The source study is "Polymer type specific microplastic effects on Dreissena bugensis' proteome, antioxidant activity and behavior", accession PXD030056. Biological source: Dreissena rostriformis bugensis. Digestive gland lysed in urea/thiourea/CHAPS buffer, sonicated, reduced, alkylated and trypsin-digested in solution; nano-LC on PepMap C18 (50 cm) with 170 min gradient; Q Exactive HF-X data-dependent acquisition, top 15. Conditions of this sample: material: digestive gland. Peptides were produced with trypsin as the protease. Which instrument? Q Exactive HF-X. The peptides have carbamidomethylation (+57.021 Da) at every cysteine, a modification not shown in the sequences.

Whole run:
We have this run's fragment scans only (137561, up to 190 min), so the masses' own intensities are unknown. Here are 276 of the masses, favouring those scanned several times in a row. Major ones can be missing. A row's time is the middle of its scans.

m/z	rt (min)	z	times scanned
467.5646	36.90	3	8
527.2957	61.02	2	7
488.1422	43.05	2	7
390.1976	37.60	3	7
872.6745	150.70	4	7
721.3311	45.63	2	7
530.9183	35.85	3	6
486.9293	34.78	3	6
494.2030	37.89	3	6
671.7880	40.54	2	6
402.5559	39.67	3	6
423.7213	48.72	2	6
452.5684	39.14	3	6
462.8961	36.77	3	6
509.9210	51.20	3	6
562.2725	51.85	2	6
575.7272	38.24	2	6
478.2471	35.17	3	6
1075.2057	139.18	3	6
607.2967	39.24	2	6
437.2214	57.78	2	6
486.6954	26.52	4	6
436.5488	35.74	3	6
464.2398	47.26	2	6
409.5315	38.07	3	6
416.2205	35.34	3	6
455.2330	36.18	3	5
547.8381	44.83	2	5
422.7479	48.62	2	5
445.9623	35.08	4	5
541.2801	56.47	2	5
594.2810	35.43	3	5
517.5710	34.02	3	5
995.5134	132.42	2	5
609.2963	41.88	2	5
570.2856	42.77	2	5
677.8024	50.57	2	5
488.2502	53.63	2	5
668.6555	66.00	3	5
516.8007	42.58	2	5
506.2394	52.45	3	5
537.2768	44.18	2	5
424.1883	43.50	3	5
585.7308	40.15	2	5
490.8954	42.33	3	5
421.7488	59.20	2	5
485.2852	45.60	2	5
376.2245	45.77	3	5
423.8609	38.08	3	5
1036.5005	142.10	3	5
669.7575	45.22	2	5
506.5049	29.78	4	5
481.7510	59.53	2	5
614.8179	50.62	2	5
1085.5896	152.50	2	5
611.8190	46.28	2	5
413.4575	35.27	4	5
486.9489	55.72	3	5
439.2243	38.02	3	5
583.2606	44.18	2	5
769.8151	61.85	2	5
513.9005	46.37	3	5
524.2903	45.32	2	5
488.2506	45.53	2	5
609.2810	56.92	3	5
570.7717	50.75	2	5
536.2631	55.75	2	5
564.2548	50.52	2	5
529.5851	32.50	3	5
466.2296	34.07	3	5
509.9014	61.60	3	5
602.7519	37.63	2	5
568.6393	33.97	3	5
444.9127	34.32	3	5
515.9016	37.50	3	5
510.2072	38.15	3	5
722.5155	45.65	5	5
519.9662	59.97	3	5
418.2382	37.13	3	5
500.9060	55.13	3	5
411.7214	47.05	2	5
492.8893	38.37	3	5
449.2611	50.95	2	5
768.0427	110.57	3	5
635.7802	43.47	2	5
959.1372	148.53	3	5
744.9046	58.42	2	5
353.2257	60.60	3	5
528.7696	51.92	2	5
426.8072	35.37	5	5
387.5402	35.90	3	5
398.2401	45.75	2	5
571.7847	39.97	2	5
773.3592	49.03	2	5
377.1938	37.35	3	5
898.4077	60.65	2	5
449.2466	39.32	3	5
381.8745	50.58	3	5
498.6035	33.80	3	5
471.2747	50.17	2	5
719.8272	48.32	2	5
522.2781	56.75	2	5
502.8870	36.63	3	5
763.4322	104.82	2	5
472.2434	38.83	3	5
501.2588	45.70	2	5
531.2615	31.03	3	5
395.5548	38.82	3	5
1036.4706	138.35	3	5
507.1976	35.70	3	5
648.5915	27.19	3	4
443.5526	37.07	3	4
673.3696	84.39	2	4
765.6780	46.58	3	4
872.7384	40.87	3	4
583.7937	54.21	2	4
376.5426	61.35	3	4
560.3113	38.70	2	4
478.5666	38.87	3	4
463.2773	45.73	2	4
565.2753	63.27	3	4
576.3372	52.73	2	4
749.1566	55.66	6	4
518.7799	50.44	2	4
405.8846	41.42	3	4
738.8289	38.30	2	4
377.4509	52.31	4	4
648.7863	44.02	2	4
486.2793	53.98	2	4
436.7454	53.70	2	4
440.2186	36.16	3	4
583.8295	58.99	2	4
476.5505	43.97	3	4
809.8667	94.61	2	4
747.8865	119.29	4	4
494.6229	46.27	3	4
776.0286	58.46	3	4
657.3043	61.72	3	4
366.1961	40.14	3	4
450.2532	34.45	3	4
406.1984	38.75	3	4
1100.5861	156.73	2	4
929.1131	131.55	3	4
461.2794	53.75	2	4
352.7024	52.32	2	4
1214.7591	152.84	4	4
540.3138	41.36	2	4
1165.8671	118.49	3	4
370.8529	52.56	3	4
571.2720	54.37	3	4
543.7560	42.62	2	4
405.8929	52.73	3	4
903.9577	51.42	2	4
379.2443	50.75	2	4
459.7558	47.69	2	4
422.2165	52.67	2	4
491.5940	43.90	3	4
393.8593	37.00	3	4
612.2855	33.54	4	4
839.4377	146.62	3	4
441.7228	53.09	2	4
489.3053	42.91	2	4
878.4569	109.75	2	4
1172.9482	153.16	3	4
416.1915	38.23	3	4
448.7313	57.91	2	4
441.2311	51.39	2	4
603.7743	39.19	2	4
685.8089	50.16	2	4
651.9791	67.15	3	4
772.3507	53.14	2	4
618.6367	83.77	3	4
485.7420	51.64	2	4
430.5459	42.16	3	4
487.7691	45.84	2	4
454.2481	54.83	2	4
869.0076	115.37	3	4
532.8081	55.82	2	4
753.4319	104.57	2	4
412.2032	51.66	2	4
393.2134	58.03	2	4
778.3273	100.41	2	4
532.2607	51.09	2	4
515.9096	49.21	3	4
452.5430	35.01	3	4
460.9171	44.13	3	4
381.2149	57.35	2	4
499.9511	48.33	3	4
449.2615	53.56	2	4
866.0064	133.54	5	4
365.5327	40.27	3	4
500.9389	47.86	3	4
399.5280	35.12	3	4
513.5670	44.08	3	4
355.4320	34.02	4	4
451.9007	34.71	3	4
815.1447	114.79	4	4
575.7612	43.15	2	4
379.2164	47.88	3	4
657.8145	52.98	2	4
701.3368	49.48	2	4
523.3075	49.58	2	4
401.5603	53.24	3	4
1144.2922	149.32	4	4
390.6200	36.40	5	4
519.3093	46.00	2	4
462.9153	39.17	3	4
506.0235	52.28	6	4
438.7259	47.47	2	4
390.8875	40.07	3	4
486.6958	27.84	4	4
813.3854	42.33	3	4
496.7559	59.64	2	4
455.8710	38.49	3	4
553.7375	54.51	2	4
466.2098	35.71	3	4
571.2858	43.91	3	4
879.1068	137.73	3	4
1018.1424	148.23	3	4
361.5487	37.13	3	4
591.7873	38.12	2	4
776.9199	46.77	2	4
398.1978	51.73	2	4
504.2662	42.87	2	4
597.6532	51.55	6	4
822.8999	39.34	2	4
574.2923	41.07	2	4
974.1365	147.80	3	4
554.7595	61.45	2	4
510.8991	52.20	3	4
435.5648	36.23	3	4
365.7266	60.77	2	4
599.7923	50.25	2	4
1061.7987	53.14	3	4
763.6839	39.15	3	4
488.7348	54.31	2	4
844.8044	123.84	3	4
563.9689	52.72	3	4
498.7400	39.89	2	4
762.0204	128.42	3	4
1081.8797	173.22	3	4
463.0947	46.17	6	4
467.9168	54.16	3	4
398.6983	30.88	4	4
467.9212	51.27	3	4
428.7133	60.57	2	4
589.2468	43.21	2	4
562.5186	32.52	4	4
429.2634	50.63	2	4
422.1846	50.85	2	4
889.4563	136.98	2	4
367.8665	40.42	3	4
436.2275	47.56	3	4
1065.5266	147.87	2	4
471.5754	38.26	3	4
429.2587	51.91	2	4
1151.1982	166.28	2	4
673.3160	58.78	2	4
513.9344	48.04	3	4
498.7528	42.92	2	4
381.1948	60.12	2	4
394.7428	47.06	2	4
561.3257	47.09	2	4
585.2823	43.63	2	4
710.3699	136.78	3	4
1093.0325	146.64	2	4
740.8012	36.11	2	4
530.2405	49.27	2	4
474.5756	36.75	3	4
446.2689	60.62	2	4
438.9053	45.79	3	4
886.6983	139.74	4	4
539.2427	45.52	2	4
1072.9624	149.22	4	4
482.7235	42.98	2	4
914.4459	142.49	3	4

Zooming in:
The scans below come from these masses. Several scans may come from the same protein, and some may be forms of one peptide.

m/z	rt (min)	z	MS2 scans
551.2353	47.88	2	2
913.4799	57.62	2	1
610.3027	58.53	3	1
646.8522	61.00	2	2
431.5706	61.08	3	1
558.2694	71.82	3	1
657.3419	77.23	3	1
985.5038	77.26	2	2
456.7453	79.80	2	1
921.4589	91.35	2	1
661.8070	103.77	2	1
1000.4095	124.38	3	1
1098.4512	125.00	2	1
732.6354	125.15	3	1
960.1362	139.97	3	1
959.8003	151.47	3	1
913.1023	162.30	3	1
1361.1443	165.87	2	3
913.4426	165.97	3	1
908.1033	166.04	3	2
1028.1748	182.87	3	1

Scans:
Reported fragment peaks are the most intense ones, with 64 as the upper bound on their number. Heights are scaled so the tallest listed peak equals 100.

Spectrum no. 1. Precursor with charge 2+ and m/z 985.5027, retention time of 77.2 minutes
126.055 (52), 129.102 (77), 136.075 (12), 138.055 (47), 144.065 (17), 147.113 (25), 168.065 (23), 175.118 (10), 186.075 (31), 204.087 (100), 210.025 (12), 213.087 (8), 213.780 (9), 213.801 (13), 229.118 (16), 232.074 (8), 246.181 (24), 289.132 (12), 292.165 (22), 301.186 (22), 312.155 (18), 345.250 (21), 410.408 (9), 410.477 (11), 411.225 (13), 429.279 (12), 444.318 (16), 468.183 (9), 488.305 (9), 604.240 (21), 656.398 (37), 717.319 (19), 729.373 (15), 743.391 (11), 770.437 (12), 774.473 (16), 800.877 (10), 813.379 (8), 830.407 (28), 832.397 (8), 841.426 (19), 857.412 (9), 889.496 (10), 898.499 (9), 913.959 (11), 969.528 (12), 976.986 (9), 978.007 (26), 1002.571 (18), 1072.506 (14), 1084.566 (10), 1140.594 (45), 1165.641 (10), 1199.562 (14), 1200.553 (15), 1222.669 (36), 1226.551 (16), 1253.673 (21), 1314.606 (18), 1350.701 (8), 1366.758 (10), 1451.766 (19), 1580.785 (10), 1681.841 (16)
Peak labels: none
Hits: no reliable match

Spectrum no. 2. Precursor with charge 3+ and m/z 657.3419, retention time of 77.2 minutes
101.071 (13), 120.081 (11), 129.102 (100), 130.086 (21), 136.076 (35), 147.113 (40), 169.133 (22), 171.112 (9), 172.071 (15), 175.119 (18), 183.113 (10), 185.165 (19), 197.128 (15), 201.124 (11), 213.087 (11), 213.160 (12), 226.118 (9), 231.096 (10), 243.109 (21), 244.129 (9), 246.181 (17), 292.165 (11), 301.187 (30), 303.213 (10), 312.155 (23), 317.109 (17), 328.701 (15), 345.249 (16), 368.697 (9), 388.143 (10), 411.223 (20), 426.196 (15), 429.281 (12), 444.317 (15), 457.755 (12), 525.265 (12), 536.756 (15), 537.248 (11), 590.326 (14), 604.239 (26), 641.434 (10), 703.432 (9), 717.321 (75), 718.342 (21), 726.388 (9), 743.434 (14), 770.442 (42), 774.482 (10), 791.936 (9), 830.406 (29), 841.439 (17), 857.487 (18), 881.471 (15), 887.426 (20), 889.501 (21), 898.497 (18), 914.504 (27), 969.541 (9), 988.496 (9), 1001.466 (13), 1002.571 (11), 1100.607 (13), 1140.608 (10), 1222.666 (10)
Peak labels: none
Hits: no confident match

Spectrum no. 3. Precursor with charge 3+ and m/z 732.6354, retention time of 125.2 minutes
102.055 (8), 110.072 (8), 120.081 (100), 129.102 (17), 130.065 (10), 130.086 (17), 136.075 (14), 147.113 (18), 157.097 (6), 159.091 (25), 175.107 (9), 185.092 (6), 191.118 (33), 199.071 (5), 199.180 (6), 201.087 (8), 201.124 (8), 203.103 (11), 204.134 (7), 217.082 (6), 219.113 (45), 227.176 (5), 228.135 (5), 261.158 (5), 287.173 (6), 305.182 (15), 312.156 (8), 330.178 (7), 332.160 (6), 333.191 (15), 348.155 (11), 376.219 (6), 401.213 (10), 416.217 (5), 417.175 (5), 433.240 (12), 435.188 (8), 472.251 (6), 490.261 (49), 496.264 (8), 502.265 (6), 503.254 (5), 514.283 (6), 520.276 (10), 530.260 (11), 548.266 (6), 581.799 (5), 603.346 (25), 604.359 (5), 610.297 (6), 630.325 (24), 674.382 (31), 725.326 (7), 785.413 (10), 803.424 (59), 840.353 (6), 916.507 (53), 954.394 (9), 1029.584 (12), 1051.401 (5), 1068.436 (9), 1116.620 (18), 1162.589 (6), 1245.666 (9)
Peak labels: 147.113 is y1 +K, 333.191 is y2 +W, 610.297 is y4 +NY, 725.326 is y5 +D, 840.353 is y6 +D, 954.394 is y7 +N, 1068.436 is y8 +N, 203.103 is b2 +TT, 129.102 is y1-H2O, 130.086 is y1-NH3, 1051.401 is y8-NH3, 185.092 is b2-H2O, 332.160 is b3-H2O, 175.107 is a2, 102.055 is imm E, 120.081 is imm F, 136.075 is imm Y, 159.091 is imm W
Hits:
1. TTFSNWDEFNNDDNYWK (very strong, 99%)
Protein: NADP-dependent oxidoreductase domain-containing protein (DPMN_070776, A0A9D4BVX2, Dreissena polymorpha)

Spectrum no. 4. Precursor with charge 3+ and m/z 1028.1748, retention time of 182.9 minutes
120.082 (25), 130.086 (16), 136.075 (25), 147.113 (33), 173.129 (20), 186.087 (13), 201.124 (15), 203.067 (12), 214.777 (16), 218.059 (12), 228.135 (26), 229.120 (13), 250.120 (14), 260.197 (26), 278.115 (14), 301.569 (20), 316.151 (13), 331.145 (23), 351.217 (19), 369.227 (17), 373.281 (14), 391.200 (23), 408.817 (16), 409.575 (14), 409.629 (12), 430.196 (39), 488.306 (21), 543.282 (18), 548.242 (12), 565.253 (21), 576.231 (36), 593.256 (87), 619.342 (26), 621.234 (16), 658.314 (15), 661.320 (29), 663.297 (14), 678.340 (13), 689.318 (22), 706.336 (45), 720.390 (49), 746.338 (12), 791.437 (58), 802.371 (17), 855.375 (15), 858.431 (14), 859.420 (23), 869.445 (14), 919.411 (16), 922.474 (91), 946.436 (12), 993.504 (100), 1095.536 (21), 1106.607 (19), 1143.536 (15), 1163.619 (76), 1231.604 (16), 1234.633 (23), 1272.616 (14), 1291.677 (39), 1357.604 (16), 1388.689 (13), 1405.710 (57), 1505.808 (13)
Peak labels: 147.113 is y1 +K, 260.197 is y2 +I, 373.281 is y3 +I, 488.306 is y4 +D, 619.342 is y5 +M, 720.390 is y6 +T, 791.437 is y7 +A, 922.474 is y8 +M, 993.504 is y9 +A, 1106.607 is y10 +L, 1163.619 is y11 +G, 1234.633 is y12 +A, 1291.677 is y13 +G, 1405.710 is y14 +N, 203.067 is b2 +SD, 316.151 is b3 +L, 430.196 is b4 +N, 593.256 is b5 +Y, 706.336 is b6 +I, 130.086 is y1-NH3, 1388.689 is y14-NH3, 1095.536 is y22-NH3^2, 576.231 is b5-NH3, 689.318 is b6-NH3, 746.338 is b7-NH3, 858.431 is b8-H2O, 859.420 is b8-NH3, 1231.604 is b12-NH3, 173.129 is internal-SI-CO, 186.087 is internal-GAG, 201.124 is internal-SI, 218.059 is internal-GC, 228.135 is internal-LN, 229.120 is internal-DL, 250.120 is internal-NY-CO, 278.115 is internal-NY, 331.145 is internal-IGC, 391.200 is internal-LNY, 136.075 is imm Y
Hits:
1. SDLNYIGLDGSIGCLVNGAGLAMATMDIIK (very strong, 99%)
Protein: Succinate--CoA ligase [ADP-forming] subunit beta, mitochondrial (DPMN_137874, A0A9D4G698, Dreissena polymorpha)

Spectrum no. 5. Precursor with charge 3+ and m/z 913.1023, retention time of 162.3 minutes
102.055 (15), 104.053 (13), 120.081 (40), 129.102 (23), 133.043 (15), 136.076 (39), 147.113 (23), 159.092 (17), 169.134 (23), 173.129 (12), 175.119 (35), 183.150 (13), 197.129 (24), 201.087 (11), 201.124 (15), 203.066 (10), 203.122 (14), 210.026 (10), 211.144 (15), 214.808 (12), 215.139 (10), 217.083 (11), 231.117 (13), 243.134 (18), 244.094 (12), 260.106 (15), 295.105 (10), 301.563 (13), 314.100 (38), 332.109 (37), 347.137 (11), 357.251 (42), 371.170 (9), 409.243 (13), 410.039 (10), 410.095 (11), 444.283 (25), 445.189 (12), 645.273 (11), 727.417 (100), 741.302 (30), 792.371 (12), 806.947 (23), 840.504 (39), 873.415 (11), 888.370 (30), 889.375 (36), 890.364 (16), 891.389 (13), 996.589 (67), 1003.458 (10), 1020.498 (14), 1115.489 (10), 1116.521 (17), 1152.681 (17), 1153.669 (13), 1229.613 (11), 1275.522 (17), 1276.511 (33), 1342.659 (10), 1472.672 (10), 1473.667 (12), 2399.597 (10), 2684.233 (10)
Peak labels: 147.113 is y1 +K, 357.251 is y3 +PL, 444.283 is y4 +S, 727.417 is y6 +PW, 840.504 is y7 +L, 996.589 is y9 +GV, 203.066 is b2 +DS, 332.109 is b3 +E, 445.189 is b4 +L, 645.273 is b6 +EA, 129.102 is y1-H2O, 314.100 is b3-H2O, 371.170 is internal-PWS, 102.055 is imm E, 104.053 is imm M, 120.081 is imm F, 133.043 is imm C(cam), 159.092 is imm W
Hits:
1. DSELEAFM(ox)VCQN(deam)EGIGVLPWSPLK at M+1 (moderate, 70%)
2. DSELEAFM(ox)VCQ(deam)NEGIGVLPWSPLK at M+1 (very weak, 15%)
3. DSELEAFM(ox)VCQNEGIGVLPWSPLK at M+2 (very weak, 5%)
The extra dalton could be deamidation or an isotope peak.
Protein: NADP-dependent oxidoreductase domain-containing protein (DPMN_070776, A0A9D4BVX2, Dreissena polymorpha)

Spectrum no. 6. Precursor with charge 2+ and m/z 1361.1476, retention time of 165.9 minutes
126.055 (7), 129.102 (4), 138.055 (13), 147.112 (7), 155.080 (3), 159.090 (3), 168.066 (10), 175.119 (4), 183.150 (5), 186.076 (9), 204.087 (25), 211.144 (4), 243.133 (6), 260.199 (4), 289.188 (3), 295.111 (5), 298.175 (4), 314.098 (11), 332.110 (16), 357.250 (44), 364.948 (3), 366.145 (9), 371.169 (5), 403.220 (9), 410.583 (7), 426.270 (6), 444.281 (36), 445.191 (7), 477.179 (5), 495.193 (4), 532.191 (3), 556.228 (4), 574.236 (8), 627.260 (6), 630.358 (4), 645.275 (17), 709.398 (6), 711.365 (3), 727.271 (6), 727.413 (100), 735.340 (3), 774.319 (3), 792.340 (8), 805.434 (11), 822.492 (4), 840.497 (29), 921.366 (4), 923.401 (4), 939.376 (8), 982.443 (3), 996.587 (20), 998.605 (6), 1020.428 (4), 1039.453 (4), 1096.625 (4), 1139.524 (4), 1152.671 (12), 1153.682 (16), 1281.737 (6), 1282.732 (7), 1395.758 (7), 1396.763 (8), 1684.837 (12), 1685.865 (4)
Peak labels: 147.112 is y1 +K, 260.199 is y2 +L, 357.250 is y3 +P, 444.281 is y4 +S, 630.358 is y5 +W, 727.413 is y6 +P, 840.497 is y7 +L, 996.587 is y9 +GV, 332.110 is b3 +DSE, 445.191 is b4 +L, 574.236 is b5 +E, 645.275 is b6 +A, 792.340 is b7 +F, 129.102 is y1-H2O, 426.270 is y4-H2O, 709.398 is y6-H2O, 822.492 is y7-H2O, 314.098 is b3-H2O, 556.228 is b5-H2O, 627.260 is b6-H2O, 183.150 is internal-LP-CO, 211.144 is internal-LP, 243.133 is internal-EL, 298.175 is internal-SPL, 371.169 is internal-PWS, 159.090 is imm W
Hits:
1. DSELEAFMVCQN(deam)EGIGVLPWSPLK at M+1 (weak, 60%)
2. DSELEAFMVCQ(deam)NEGIGVLPWSPLK at M+1 (very weak, 20%)
3. DSELEAFMVCQNEGIGVLPWSPLK at M+2 (very weak, 5%)
The extra dalton could be deamidation or an isotope peak.
Protein: NADP-dependent oxidoreductase domain-containing protein (DPMN_070776, A0A9D4BVX2, Dreissena polymorpha)

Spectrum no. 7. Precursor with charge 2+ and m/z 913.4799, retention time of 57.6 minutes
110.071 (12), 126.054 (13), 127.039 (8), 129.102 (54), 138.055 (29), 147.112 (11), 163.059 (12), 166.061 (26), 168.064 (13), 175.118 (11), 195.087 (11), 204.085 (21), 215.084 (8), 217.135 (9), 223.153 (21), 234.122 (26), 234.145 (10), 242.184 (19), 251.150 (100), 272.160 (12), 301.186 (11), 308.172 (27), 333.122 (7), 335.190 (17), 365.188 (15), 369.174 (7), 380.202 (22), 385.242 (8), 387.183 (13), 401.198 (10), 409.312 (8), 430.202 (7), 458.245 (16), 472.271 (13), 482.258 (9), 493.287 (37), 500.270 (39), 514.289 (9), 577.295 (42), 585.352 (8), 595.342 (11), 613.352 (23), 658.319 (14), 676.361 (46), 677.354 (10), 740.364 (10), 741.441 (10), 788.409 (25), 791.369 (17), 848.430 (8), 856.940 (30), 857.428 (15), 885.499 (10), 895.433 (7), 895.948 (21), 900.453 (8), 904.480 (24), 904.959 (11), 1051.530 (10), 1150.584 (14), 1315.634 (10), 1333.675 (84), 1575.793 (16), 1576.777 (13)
Peak labels: 147.112 is y1 +K, 234.145 is y2 +S, 335.190 is y3 +T, 577.295 is y7, 676.361 is y8 +V, 904.480 is y10 +LD, 1051.530 is y11 +F, 1333.675 is y14 +PAN, 1575.793 is y17 +GGK, 788.409 is y17^2, 856.940 is y18^2 +H, 251.150 is b2 +LH, 308.172 is b3 +G, 365.188 is b4 +G, 493.287 is b5 +K, 1150.584 is b11, 129.102 is y1-H2O, 848.430 is y18-NH3^2, 223.153 is a2, 904.959 is parent-NH3^2, 195.087 is internal-HG, 380.202 is internal-HGGK, 658.319 is internal-PANFLD, 110.071 is imm H
Hits:
1. LHGGKPANFLDVGGGATSK (very strong, 99%)
Protein: Succinate--CoA ligase [ADP-forming] subunit beta, mitochondrial (DPMN_137874, A0A9D4G698, Dreissena polymorpha)

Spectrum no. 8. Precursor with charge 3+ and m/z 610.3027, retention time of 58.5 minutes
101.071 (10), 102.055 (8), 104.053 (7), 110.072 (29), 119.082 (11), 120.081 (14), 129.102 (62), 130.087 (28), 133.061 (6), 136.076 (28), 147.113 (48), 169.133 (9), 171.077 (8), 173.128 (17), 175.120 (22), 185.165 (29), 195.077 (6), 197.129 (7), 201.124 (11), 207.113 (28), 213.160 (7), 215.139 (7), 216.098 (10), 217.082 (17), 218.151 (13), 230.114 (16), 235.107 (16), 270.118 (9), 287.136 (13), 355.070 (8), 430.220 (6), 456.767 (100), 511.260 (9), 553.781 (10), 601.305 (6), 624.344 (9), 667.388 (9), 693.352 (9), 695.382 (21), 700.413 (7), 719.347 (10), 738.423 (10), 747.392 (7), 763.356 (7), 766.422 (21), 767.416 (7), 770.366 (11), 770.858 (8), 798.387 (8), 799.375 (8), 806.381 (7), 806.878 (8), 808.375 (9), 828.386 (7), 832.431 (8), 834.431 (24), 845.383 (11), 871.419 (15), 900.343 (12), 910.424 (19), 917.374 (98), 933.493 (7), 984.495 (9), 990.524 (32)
Peak labels: 147.113 is y1 +K, 218.151 is y2 +A, 456.767 is y8^2, 917.374 is b7, 770.858 is b12^2, 806.381 is b13^2 +A, 129.102 is y1-H2O, 130.087 is y1-NH3, 201.124 is y2-NH3, 828.386 is y14-NH3^2, 900.343 is b7-NH3, 430.220 is a3, 511.260 is internal-PREQ, 624.344 is internal-PREQL, 695.382 is internal-PREQLA, 101.071 is imm Q, 102.055 is imm E, 806.878 is b13^2 iso1
Hits:
1. RDWSQEDPREQLAAK (strong, 90%)
Protein: Succinate--CoA ligase [ADP-forming] subunit beta, mitochondrial (DPMN_137874, A0A9D4G698, Dreissena polymorpha)

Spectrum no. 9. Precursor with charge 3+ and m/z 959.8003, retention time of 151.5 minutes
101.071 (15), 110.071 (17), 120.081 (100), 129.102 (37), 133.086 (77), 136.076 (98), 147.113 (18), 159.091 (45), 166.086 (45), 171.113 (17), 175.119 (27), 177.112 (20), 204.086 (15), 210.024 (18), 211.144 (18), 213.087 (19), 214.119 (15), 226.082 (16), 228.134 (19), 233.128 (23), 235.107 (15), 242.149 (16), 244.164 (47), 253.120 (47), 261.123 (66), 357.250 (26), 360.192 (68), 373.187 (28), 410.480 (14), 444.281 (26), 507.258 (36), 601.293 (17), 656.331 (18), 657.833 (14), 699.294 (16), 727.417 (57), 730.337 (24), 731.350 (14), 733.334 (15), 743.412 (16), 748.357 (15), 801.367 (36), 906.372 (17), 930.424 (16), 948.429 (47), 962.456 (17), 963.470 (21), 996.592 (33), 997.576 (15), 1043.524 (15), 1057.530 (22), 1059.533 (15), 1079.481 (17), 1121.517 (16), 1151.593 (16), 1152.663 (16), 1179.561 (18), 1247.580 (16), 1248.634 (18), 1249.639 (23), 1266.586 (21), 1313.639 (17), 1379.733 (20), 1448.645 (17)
Peak labels: 147.113 is y1 +K, 357.250 is y3 +PL, 444.281 is y4 +S, 727.417 is y6 +PW, 996.592 is y9 +GVL, 601.293 is b5, 730.337 is b6 +E, 801.367 is b7 +A, 948.429 is b8 +F, 1079.481 is b9 +M, 129.102 is y1-H2O, 930.424 is b8-H2O, 1448.645 is b12-H2O, 228.134 is internal-GIG, 101.071 is imm Q, 120.081 is imm F, 159.091 is imm W
Hits:
1. RDSELEAFMVCQN(deam)EGIGVLPWSPLK at M+1 (moderate, 70%)
2. RDSELEAFMVCQ(deam)NEGIGVLPWSPLK at M+1 (very weak, 15%)
3. RDSELEAFMVCQNEGIGVLPWSPLK at M+2 (very weak, 5%)
The extra dalton could be deamidation or an isotope peak.
Protein: NADP-dependent oxidoreductase domain-containing protein (DPMN_070776, A0A9D4BVX2, Dreissena polymorpha)

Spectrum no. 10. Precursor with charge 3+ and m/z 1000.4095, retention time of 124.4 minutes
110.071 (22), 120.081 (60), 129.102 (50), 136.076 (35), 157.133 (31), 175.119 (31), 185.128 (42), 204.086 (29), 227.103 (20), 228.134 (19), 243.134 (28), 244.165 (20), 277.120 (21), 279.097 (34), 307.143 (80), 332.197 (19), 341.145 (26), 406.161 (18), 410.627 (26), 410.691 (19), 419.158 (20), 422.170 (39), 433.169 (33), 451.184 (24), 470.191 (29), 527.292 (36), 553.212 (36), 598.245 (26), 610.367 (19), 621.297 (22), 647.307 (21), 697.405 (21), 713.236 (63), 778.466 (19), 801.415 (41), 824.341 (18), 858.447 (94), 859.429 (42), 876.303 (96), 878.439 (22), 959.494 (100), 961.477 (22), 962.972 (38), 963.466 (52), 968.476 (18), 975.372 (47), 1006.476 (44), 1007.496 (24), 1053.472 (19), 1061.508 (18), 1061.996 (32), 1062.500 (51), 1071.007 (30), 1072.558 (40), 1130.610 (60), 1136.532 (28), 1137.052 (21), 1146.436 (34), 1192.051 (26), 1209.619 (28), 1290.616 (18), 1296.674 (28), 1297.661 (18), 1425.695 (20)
Peak labels: 307.143 is y2 +CK, 422.170 is y3 +D, 876.303 is y6 +FCM(ox), 975.372 is y7 +V, 1146.436 is y9 +GN, 279.097 is b2 +YD, 451.184 is b4 +AT, 824.341 is b7 +MIE, 129.102 is y1-H2O, 433.169 is b4-H2O, 419.158 is internal-DATM, 120.081 is imm F, 136.076 is imm Y
Hits:
1. YDATMIEINPMSEDNQGNVFCM(ox)DCK at M+1 (strong, 85%)
Protein: Succinate--CoA ligase [ADP-forming] subunit beta, mitochondrial (DPMN_137874, A0A9D4G698, Dreissena polymorpha)

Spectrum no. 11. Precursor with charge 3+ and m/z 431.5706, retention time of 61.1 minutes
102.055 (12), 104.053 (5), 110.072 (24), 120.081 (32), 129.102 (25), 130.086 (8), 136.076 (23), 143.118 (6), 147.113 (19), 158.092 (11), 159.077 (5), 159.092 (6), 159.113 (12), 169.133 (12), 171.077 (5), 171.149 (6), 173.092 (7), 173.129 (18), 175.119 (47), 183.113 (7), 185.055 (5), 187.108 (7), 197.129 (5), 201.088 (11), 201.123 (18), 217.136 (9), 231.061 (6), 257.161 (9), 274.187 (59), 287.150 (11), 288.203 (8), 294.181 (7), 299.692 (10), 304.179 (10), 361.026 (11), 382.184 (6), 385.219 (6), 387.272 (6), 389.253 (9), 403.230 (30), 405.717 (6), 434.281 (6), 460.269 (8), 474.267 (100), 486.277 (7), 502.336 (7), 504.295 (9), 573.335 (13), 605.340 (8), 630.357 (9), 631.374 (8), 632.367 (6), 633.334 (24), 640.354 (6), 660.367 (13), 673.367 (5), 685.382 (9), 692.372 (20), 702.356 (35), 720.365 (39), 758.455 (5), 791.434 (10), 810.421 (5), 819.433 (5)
Peak labels: 175.119 is y1 +R, 274.187 is y2 +V, 403.230 is y3 +E, 474.267 is y4 +A, 573.335 is y5 +V, 660.367 is y6 +S, 304.179 is b2 +FR, 504.295 is b4 +VT, 633.334 is b5 +E, 720.365 is b6 +S, 819.433 is b7 +V, 158.092 is y1-NH3, 257.161 is y2-NH3, 385.219 is y3-H2O, 287.150 is b2-NH3, 486.277 is b4-H2O, 702.356 is b6-H2O, 605.340 is a5, 692.372 is a6, 159.113 is internal-SV-CO, 173.092 is internal-AE-CO, 173.129 is internal-VT-CO, 183.113 is internal-VT-H2O, 187.108 is internal-SV, 201.088 is internal-AE, 201.123 is internal-VT, 102.055 is imm E, 120.081 is imm F
Hits:
1. FRVTESVAEVR (very strong, 99%)
Protein: Succinate--CoA ligase [ADP-forming] subunit beta, mitochondrial (DPMN_137874, A0A9D4G698, Dreissena polymorpha)

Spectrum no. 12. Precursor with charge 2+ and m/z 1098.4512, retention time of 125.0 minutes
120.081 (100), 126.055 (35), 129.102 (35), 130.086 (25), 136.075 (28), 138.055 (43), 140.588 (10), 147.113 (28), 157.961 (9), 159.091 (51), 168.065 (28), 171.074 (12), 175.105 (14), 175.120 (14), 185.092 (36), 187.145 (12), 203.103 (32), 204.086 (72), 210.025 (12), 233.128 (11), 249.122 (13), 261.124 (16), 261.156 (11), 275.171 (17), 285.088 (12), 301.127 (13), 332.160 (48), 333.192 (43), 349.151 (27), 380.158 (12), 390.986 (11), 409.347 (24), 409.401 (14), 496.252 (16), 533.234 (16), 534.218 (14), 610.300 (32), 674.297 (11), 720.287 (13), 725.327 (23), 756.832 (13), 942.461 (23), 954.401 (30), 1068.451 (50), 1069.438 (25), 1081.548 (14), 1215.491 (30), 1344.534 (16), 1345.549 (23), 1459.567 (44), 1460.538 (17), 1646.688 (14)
The same neutral mass as scan 3, in a different charge state and at about the same time. Recurring here: that scan's b2, y1, y2, y4, y5, y7 and y8.
Peak labels: 147.113 is y1 +K, 333.192 is y2 +W, 496.252 is y3 +Y, 610.300 is y4 +N, 725.327 is y5 +D, 954.401 is y7 +ND, 1068.451 is y8 +N, 1215.491 is y9 +F, 1344.534 is y10 +E, 1459.567 is y11 +D, 203.103 is b2 +TT, 129.102 is y1-H2O, 130.086 is y1-NH3, 185.092 is b2-H2O, 332.160 is b3-H2O, 533.234 is b5-H2O, 534.218 is b5-NH3, 720.287 is b6-NH3, 175.105 is a2, 249.122 is internal-TF, 301.127 is internal-NW, 349.151 is internal-FSN, 120.081 is imm F, 136.075 is imm Y, 159.091 is imm W, 1345.549 is y10 iso1
Hits:
1. TTFSNWDEFNNDDNYWK (very strong, 99%)
Protein: NADP-dependent oxidoreductase domain-containing protein (DPMN_070776, A0A9D4BVX2, Dreissena polymorpha)

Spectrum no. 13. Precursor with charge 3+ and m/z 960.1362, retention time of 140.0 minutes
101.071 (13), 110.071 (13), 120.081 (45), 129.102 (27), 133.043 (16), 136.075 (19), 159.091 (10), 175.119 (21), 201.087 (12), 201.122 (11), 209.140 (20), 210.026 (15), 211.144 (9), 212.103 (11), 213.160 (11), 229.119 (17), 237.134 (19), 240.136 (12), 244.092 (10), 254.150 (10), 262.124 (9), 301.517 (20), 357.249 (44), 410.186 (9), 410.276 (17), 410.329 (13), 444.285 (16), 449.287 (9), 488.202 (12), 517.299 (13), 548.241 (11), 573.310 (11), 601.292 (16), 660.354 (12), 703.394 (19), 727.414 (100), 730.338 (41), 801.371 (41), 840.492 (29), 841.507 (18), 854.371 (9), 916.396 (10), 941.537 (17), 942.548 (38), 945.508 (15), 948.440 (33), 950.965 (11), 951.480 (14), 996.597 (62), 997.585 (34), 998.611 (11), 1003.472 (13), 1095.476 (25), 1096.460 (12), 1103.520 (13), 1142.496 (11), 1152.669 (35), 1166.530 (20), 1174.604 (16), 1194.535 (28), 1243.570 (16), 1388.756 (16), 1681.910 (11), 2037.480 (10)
Peak labels: 357.249 is y3 +PLK, 444.285 is y4 +S, 727.414 is y6 +PW, 840.492 is y7 +L, 996.597 is y9 +GV, 488.202 is b4, 601.292 is b5 +L, 730.338 is b6 +E, 801.371 is b7 +A, 948.440 is b8 +F, 129.102 is y1-H2O, 101.071 is imm Q, 120.081 is imm F, 133.043 is imm C(cam), 159.091 is imm W
Hits:
1. RDSELEAFMVCQN(deam)EGIGVLPWSPLK at M+2 (moderate, 70%)
2. RDSELEAFMVCQ(deam)NEGIGVLPWSPLK at M+2 (very weak, 15%)
3. RDSELEAFMVCQNEGIGVLPWSPLK at M+3 (very weak, 5%)
The extra dalton could be deamidation or an isotope peak.
Protein: NADP-dependent oxidoreductase domain-containing protein (DPMN_070776, A0A9D4BVX2, Dreissena polymorpha)

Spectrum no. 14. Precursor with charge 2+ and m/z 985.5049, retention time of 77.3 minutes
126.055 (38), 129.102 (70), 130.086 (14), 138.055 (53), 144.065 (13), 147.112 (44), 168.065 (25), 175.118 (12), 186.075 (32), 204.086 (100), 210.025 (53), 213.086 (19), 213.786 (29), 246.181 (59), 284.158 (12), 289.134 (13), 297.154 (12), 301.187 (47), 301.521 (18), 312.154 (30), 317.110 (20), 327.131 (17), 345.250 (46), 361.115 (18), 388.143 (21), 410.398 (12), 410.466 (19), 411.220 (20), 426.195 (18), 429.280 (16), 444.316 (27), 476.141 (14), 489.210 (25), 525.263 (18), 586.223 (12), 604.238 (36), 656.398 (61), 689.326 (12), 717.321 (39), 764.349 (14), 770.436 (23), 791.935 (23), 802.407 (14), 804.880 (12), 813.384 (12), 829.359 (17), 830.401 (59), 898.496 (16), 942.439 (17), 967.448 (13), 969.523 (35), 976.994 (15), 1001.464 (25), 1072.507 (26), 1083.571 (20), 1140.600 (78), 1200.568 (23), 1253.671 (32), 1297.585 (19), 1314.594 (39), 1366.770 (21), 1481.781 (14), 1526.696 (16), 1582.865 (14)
Peak labels: none
Hits: unassigned

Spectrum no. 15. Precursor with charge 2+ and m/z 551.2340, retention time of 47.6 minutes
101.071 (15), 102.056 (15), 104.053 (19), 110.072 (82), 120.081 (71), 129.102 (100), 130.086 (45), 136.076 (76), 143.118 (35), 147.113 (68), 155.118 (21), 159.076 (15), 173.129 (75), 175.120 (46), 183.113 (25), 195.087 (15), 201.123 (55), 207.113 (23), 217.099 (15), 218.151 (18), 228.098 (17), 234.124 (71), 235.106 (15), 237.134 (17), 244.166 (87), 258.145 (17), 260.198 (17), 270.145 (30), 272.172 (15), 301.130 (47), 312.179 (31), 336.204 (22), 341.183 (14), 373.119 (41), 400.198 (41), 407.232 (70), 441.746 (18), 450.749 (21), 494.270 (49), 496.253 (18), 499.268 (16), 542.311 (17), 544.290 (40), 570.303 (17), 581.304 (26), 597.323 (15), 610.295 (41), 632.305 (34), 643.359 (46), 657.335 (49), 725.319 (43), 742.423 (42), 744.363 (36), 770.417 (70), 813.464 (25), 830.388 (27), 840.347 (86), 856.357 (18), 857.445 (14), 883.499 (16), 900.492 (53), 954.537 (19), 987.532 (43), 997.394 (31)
Peak labels: 175.120 is y1 +R, 496.253 is y4 +SAY, 610.295 is y5 +N, 725.319 is y6 +D, 840.347 is y7 +D, 234.124 is a2, 120.081 is imm F, 136.076 is imm Y
Hits:
1. NFDDNSAYR (strong, 90%)
Protein: Succinate--CoA ligase [ADP-forming] subunit beta, mitochondrial (DPMN_137874, A0A9D4G698, Dreissena polymorpha)

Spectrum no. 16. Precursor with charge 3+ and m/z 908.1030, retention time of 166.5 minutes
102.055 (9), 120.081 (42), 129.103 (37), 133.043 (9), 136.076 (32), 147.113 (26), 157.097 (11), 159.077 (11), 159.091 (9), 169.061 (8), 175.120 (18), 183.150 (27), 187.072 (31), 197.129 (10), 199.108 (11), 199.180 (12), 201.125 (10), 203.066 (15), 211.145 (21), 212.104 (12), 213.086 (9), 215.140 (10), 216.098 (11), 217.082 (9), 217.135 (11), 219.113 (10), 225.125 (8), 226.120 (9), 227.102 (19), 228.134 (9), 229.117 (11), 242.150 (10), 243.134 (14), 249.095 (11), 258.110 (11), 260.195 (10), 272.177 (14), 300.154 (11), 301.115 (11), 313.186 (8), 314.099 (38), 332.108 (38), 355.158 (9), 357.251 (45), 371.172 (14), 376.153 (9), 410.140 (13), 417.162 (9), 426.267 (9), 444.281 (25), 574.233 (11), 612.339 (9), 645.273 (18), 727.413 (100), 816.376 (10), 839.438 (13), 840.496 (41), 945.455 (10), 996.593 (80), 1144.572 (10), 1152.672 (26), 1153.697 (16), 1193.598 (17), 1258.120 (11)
Peak labels: 147.113 is y1 +K, 260.195 is y2 +L, 357.251 is y3 +P, 444.281 is y4 +S, 727.413 is y6 +PW, 840.496 is y7 +L, 996.593 is y9 +GV, 203.066 is b2 +DS, 332.108 is b3 +E, 574.233 is b5 +LE, 645.273 is b6 +A, 129.103 is y1-H2O, 426.267 is y4-H2O, 314.099 is b3-H2O, 157.097 is internal-GV, 159.077 is internal-EG-CO, 169.061 is internal-EG-H2O, 183.150 is internal-LP-CO, 187.072 is internal-EG, 211.145 is internal-LP, 215.140 is internal-EL-CO, 217.082 is internal-SE, 219.113 is internal-AF, 225.125 is internal-EL-H2O, 228.134 is internal-GIG, 243.134 is internal-EL, 300.154 is internal-EGI, 371.172 is internal-PWS, 102.055 is imm E, 120.081 is imm F, 133.043 is imm C(cam), 159.091 is imm W
Hits:
1. DSELEAFMVCQN(deam)EGIGVLPWSPLK at M+2 (moderate, 70%)
2. DSELEAFMVCQ(deam)NEGIGVLPWSPLK at M+2 (very weak, 15%)
Protein: NADP-dependent oxidoreductase domain-containing protein (DPMN_070776, A0A9D4BVX2, Dreissena polymorpha)

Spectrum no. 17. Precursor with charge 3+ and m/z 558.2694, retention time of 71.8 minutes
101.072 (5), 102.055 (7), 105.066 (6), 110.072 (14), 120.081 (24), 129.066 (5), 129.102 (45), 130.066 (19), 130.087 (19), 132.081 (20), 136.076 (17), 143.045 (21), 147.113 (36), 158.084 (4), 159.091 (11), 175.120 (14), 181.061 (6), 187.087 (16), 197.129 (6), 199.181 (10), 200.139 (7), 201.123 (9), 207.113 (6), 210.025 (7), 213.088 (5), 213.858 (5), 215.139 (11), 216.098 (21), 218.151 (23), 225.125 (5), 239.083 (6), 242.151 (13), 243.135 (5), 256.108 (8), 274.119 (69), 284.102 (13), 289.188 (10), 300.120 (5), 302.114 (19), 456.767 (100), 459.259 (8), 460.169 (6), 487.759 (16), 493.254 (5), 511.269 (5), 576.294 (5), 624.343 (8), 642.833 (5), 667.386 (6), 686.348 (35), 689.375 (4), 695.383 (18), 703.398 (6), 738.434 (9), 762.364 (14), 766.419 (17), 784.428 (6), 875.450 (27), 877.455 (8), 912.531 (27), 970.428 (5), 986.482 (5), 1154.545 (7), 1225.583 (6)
Compared with scan 8, the neutral mass is about 156.10 Da lighter. Recurring here: that scan's y1, y2 and y8^2.
Peak labels: 147.113 is y1 +K, 218.151 is y2 +A, 289.188 is y3 +A, 912.531 is y8, 456.767 is y8^2, 642.833 is y11^2 +QED, 686.348 is y12^2 +S, 302.114 is b2 +DW, 129.102 is y1-H2O, 130.087 is y1-NH3, 200.139 is y2-H2O, 201.123 is y2-NH3, 284.102 is b2-H2O, 274.119 is a2, 213.088 is internal-DP, 216.098 is internal-SQ, 242.151 is internal-QL, 460.169 is internal-SQED, 624.343 is internal-PREQL, 695.383 is internal-PREQLA, 101.072 is imm Q, 102.055 is imm E, 159.091 is imm W
Hits:
1. DWSQEDPREQLAAK (strong, 90%)
Protein: Succinate--CoA ligase [ADP-forming] subunit beta, mitochondrial (DPMN_137874, A0A9D4G698, Dreissena polymorpha)

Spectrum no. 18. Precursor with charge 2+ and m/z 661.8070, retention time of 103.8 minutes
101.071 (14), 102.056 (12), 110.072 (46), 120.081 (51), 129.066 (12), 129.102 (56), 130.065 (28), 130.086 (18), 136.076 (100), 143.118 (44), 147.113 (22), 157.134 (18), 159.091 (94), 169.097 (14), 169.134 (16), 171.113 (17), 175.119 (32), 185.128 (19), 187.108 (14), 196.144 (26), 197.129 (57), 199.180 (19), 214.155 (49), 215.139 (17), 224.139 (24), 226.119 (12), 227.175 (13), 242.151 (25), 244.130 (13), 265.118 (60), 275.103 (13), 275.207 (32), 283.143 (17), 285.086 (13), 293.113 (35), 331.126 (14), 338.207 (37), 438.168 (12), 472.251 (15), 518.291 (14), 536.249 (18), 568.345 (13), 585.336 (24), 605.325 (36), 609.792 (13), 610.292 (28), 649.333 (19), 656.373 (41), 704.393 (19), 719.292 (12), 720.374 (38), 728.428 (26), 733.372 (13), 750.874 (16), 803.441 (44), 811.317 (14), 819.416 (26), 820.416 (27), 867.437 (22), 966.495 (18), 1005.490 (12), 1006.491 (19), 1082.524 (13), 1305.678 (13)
Peak labels: 175.119 is y1 +R, 536.249 is y4 +VM(ox)D, 649.333 is y5 +I, 720.374 is y6 +A, 867.437 is y7 +F, 293.113 is b2 +EY, 472.251 is y4-CH4SO, 585.336 is y5-CH4SO, 656.373 is y6-CH4SO, 803.441 is y7-CH4SO, 275.103 is b2-H2O, 438.168 is b3-H2O, 102.056 is a1, 265.118 is a2, 120.081 is imm F, 136.076 is imm Y
Hits:
1. EYYFAIVM(ox)DR (strong, 95%)
Protein: Succinate--CoA ligase [ADP-forming] subunit beta, mitochondrial (DPMN_137874, A0A9D4G698, Dreissena polymorpha)

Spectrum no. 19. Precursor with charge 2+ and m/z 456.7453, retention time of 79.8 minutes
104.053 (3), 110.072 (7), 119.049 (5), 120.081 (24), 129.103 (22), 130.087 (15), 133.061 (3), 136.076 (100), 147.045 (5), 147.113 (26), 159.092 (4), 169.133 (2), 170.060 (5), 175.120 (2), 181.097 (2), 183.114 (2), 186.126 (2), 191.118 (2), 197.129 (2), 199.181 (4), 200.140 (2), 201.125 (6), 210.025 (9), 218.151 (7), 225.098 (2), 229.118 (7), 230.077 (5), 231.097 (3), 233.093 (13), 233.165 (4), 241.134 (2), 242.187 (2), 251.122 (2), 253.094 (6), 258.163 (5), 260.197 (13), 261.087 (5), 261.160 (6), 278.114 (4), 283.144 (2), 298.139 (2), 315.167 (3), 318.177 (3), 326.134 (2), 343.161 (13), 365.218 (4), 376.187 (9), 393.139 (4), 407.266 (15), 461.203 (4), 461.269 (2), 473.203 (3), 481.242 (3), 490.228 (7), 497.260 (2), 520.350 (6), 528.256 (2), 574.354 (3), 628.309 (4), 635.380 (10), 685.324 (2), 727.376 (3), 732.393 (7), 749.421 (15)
Peak labels: 147.113 is y1 +K, 260.197 is y2 +L, 407.266 is y3 +F, 520.350 is y4 +I, 635.380 is y5 +D, 749.421 is y6 +N, 278.114 is b2 +YN, 393.139 is b3 +D, 129.103 is y1-H2O, 130.087 is y1-NH3, 242.187 is y2-H2O, 732.393 is y6-NH3, 261.087 is b2-NH3, 201.125 is internal-DI-CO, 229.118 is internal-DI, 230.077 is internal-ND, 233.165 is internal-IF-CO, 261.160 is internal-IF, 343.161 is internal-NDI, 376.187 is internal-DIF, 490.228 is internal-NDIF, 120.081 is imm F, 136.076 is imm Y
Hits:
1. YNDIFLK (very strong, 99%)
Protein: Succinate--CoA ligase [ADP-forming] subunit beta, mitochondrial (DPMN_137874, A0A9D4G698, Dreissena polymorpha)

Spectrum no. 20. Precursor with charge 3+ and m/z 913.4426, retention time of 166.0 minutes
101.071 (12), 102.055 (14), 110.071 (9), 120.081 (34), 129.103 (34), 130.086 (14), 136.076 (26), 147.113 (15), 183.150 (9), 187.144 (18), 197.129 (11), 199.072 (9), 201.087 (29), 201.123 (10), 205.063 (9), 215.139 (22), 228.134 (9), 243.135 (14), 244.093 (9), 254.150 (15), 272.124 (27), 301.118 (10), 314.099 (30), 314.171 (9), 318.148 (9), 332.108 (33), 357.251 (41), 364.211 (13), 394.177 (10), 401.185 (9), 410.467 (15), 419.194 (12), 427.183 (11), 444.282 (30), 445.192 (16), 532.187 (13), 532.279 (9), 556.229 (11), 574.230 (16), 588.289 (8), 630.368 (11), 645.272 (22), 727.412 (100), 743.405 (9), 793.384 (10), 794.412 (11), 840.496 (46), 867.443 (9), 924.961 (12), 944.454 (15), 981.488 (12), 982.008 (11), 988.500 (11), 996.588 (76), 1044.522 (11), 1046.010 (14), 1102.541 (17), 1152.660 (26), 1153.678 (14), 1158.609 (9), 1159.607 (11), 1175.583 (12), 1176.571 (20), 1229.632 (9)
Peak labels: 147.113 is y1 +K, 357.251 is y3 +PL, 444.282 is y4 +S, 727.412 is y6 +PW, 364.211 is y6^2, 840.496 is y7 +L, 996.588 is y9 +GV, 332.108 is b3 +DSE, 445.192 is b4 +L, 574.230 is b5 +E, 645.272 is b6 +A, 129.103 is y1-H2O, 130.086 is y1-NH3, 314.099 is b3-H2O, 427.183 is b4-H2O, 556.229 is b5-H2O, 201.087 is internal-EA, 215.139 is internal-EL-CO, 228.134 is internal-GIG, 243.135 is internal-EL, 244.093 is internal-NE, 314.171 is internal-LEA, 394.177 is internal-FM(ox)V, 101.071 is imm Q, 102.055 is imm E, 120.081 is imm F
Hits:
1. DSELEAFM(ox)VCQNEGIGVLPWSPLK at M+3 (strong, 90%)
Protein: NADP-dependent oxidoreductase domain-containing protein (DPMN_070776, A0A9D4BVX2, Dreissena polymorpha)

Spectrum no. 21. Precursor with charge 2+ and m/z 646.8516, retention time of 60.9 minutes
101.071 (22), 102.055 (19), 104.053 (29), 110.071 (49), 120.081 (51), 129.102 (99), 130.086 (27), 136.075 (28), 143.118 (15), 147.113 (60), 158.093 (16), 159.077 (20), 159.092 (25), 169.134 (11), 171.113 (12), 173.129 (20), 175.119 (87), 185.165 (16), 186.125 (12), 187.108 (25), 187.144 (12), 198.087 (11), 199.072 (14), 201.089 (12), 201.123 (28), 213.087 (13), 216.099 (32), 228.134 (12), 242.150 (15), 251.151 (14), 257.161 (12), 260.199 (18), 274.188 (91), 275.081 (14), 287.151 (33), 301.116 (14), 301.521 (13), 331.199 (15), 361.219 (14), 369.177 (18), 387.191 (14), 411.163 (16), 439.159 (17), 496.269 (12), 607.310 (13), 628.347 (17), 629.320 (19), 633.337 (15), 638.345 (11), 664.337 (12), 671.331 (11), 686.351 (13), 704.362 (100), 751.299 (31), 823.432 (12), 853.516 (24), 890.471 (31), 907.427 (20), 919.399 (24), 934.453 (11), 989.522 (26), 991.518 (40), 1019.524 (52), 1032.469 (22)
The same neutral mass as scan 11, at another charge and at about the same time. Shared peaks include scan 11's b5, y1 and y2.
Peak labels: 175.119 is y1 +R, 274.188 is y2 +V, 989.522 is y9, 633.337 is b5, 890.471 is b8 +SVA, 1019.524 is b9 +E, 158.093 is y1-NH3, 257.161 is y2-NH3, 287.151 is b2-NH3, 991.518 is a9, 638.345 is parent-NH3^2, 387.191 is internal-ESVA, 102.055 is imm E, 120.081 is imm F
Hits:
1. FRVTESVAEVR (very strong, 99%)
Protein: Succinate--CoA ligase [ADP-forming] subunit beta, mitochondrial (DPMN_137874, A0A9D4G698, Dreissena polymorpha)

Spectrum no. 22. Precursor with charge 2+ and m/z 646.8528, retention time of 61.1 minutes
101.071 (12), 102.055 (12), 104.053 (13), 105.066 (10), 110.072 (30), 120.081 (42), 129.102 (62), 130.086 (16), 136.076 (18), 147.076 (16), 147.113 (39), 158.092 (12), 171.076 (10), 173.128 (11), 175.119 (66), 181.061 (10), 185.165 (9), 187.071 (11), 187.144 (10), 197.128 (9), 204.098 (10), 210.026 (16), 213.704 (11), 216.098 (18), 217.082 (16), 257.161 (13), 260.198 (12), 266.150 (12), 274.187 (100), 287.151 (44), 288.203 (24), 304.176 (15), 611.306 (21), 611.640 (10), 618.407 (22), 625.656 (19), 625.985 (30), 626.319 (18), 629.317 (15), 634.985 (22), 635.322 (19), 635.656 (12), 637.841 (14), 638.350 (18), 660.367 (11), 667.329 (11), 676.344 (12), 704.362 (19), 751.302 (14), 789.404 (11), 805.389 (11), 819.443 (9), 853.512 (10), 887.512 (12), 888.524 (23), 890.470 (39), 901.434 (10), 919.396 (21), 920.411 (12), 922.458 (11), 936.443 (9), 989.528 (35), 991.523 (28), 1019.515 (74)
Same neutral mass as scan 11, at another charge and at about the same time. Recurring here: scan 11's b2, b7, y1, y2 and y6.
Peak labels: 175.119 is y1 +R, 274.187 is y2 +V, 660.367 is y6, 789.404 is y7 +E, 989.528 is y9 +VT, 304.176 is b2 +FR, 819.443 is b7, 890.470 is b8 +A, 1019.515 is b9 +E, 158.092 is y1-NH3, 257.161 is y2-NH3, 287.151 is b2-NH3, 991.523 is a9, 637.841 is parent-H2O^2, 102.055 is imm E, 120.081 is imm F
Hits:
1. FRVTESVAEVR (very strong, 99%)
Protein: Succinate--CoA ligase [ADP-forming] subunit beta, mitochondrial (DPMN_137874, A0A9D4G698, Dreissena polymorpha)

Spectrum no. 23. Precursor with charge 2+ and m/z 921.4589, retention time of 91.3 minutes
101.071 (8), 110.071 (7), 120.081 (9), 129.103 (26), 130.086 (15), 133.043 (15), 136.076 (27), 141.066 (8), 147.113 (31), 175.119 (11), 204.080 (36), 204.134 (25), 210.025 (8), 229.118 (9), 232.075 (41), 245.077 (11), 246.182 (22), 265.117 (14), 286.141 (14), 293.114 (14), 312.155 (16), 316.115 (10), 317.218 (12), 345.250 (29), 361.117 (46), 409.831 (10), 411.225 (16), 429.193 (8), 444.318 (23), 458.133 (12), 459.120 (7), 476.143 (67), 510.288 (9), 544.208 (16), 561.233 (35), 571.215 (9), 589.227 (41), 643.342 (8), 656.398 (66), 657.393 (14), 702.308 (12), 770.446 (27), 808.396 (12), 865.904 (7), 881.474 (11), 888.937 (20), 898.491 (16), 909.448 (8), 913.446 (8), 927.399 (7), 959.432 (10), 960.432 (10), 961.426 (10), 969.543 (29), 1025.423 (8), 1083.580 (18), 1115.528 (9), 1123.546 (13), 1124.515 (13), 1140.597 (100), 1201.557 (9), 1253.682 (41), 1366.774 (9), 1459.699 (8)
Peak labels: none
Hits: not identified

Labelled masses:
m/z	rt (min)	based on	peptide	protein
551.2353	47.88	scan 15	NFDDNSAYR	Succinate--CoA ligase [ADP-forming] subunit beta, mitochondrial (A0A9D4G698)
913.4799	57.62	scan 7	LHGGKPANFLDVGGGATSK	Succinate--CoA ligase [ADP-forming] subunit beta, mitochondrial (A0A9D4G698)
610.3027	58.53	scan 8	RDWSQEDPREQLAAK	Succinate--CoA ligase [ADP-forming] subunit beta, mitochondrial (A0A9D4G698)
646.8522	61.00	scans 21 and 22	FRVTESVAEVR	Succinate--CoA ligase [ADP-forming] subunit beta, mitochondrial (A0A9D4G698)
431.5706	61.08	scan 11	FRVTESVAEVR	Succinate--CoA ligase [ADP-forming] subunit beta, mitochondrial (A0A9D4G698)
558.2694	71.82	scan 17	DWSQEDPREQLAAK	Succinate--CoA ligase [ADP-forming] subunit beta, mitochondrial (A0A9D4G698)
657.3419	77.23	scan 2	no label	-
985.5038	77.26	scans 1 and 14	no label	-
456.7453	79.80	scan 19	YNDIFLK	Succinate--CoA ligase [ADP-forming] subunit beta, mitochondrial (A0A9D4G698)
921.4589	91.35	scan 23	no label	-
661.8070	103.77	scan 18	EYYFAIVM(ox)DR	Succinate--CoA ligase [ADP-forming] subunit beta, mitochondrial (A0A9D4G698)
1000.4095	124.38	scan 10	YDATMIEINPMSEDNQGNVFCM(ox)DCK at M+1	Succinate--CoA ligase [ADP-forming] subunit beta, mitochondrial (A0A9D4G698)
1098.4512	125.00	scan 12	TTFSNWDEFNNDDNYWK	NADP-dependent oxidoreductase domain-containing protein (A0A9D4BVX2)
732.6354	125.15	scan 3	TTFSNWDEFNNDDNYWK	NADP-dependent oxidoreductase domain-containing protein (A0A9D4BVX2)
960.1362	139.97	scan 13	RDSELEAFMVCQN(deam)EGIGVLPWSPLK at M+2 (uncertain)	NADP-dependent oxidoreductase domain-containing protein (A0A9D4BVX2)
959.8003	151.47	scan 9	RDSELEAFMVCQN(deam)EGIGVLPWSPLK at M+1 (uncertain)	NADP-dependent oxidoreductase domain-containing protein (A0A9D4BVX2)
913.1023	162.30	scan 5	DSELEAFM(ox)VCQN(deam)EGIGVLPWSPLK at M+1 (uncertain)	NADP-dependent oxidoreductase domain-containing protein (A0A9D4BVX2)
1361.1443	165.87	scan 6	DSELEAFMVCQN(deam)EGIGVLPWSPLK at M+1 (uncertain)	NADP-dependent oxidoreductase domain-containing protein (A0A9D4BVX2)
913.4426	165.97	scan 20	DSELEAFM(ox)VCQNEGIGVLPWSPLK at M+3	NADP-dependent oxidoreductase domain-containing protein (A0A9D4BVX2)
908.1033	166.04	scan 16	DSELEAFMVCQN(deam)EGIGVLPWSPLK at M+2 (uncertain)	NADP-dependent oxidoreductase domain-containing protein (A0A9D4BVX2)
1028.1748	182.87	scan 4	SDLNYIGLDGSIGCLVNGAGLAMATMDIIK	Succinate--CoA ligase [ADP-forming] subunit beta, mitochondrial (A0A9D4G698)

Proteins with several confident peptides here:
- Scans 3, 5, 6, 9, 12, 13, 16 and 20: 3 peptides of NADP-dependent oxidoreductase domain-containing protein (DPMN_070776, A0A9D4BVX2, Dreissena polymorpha). These scans cover residues 204-228 and 261-277 of its 374 residues.
- Scans 4, 7, 8, 10, 11, 15, 17, 18, 19, 21 and 22: 9 peptides of Succinate--CoA ligase [ADP-forming] subunit beta, mitochondrial (DPMN_137874, A0A9D4G698, Dreissena polymorpha). These scans cover residues 55-65, 151-160, 229-260, 262-270 and 278-341 of its 449 residues.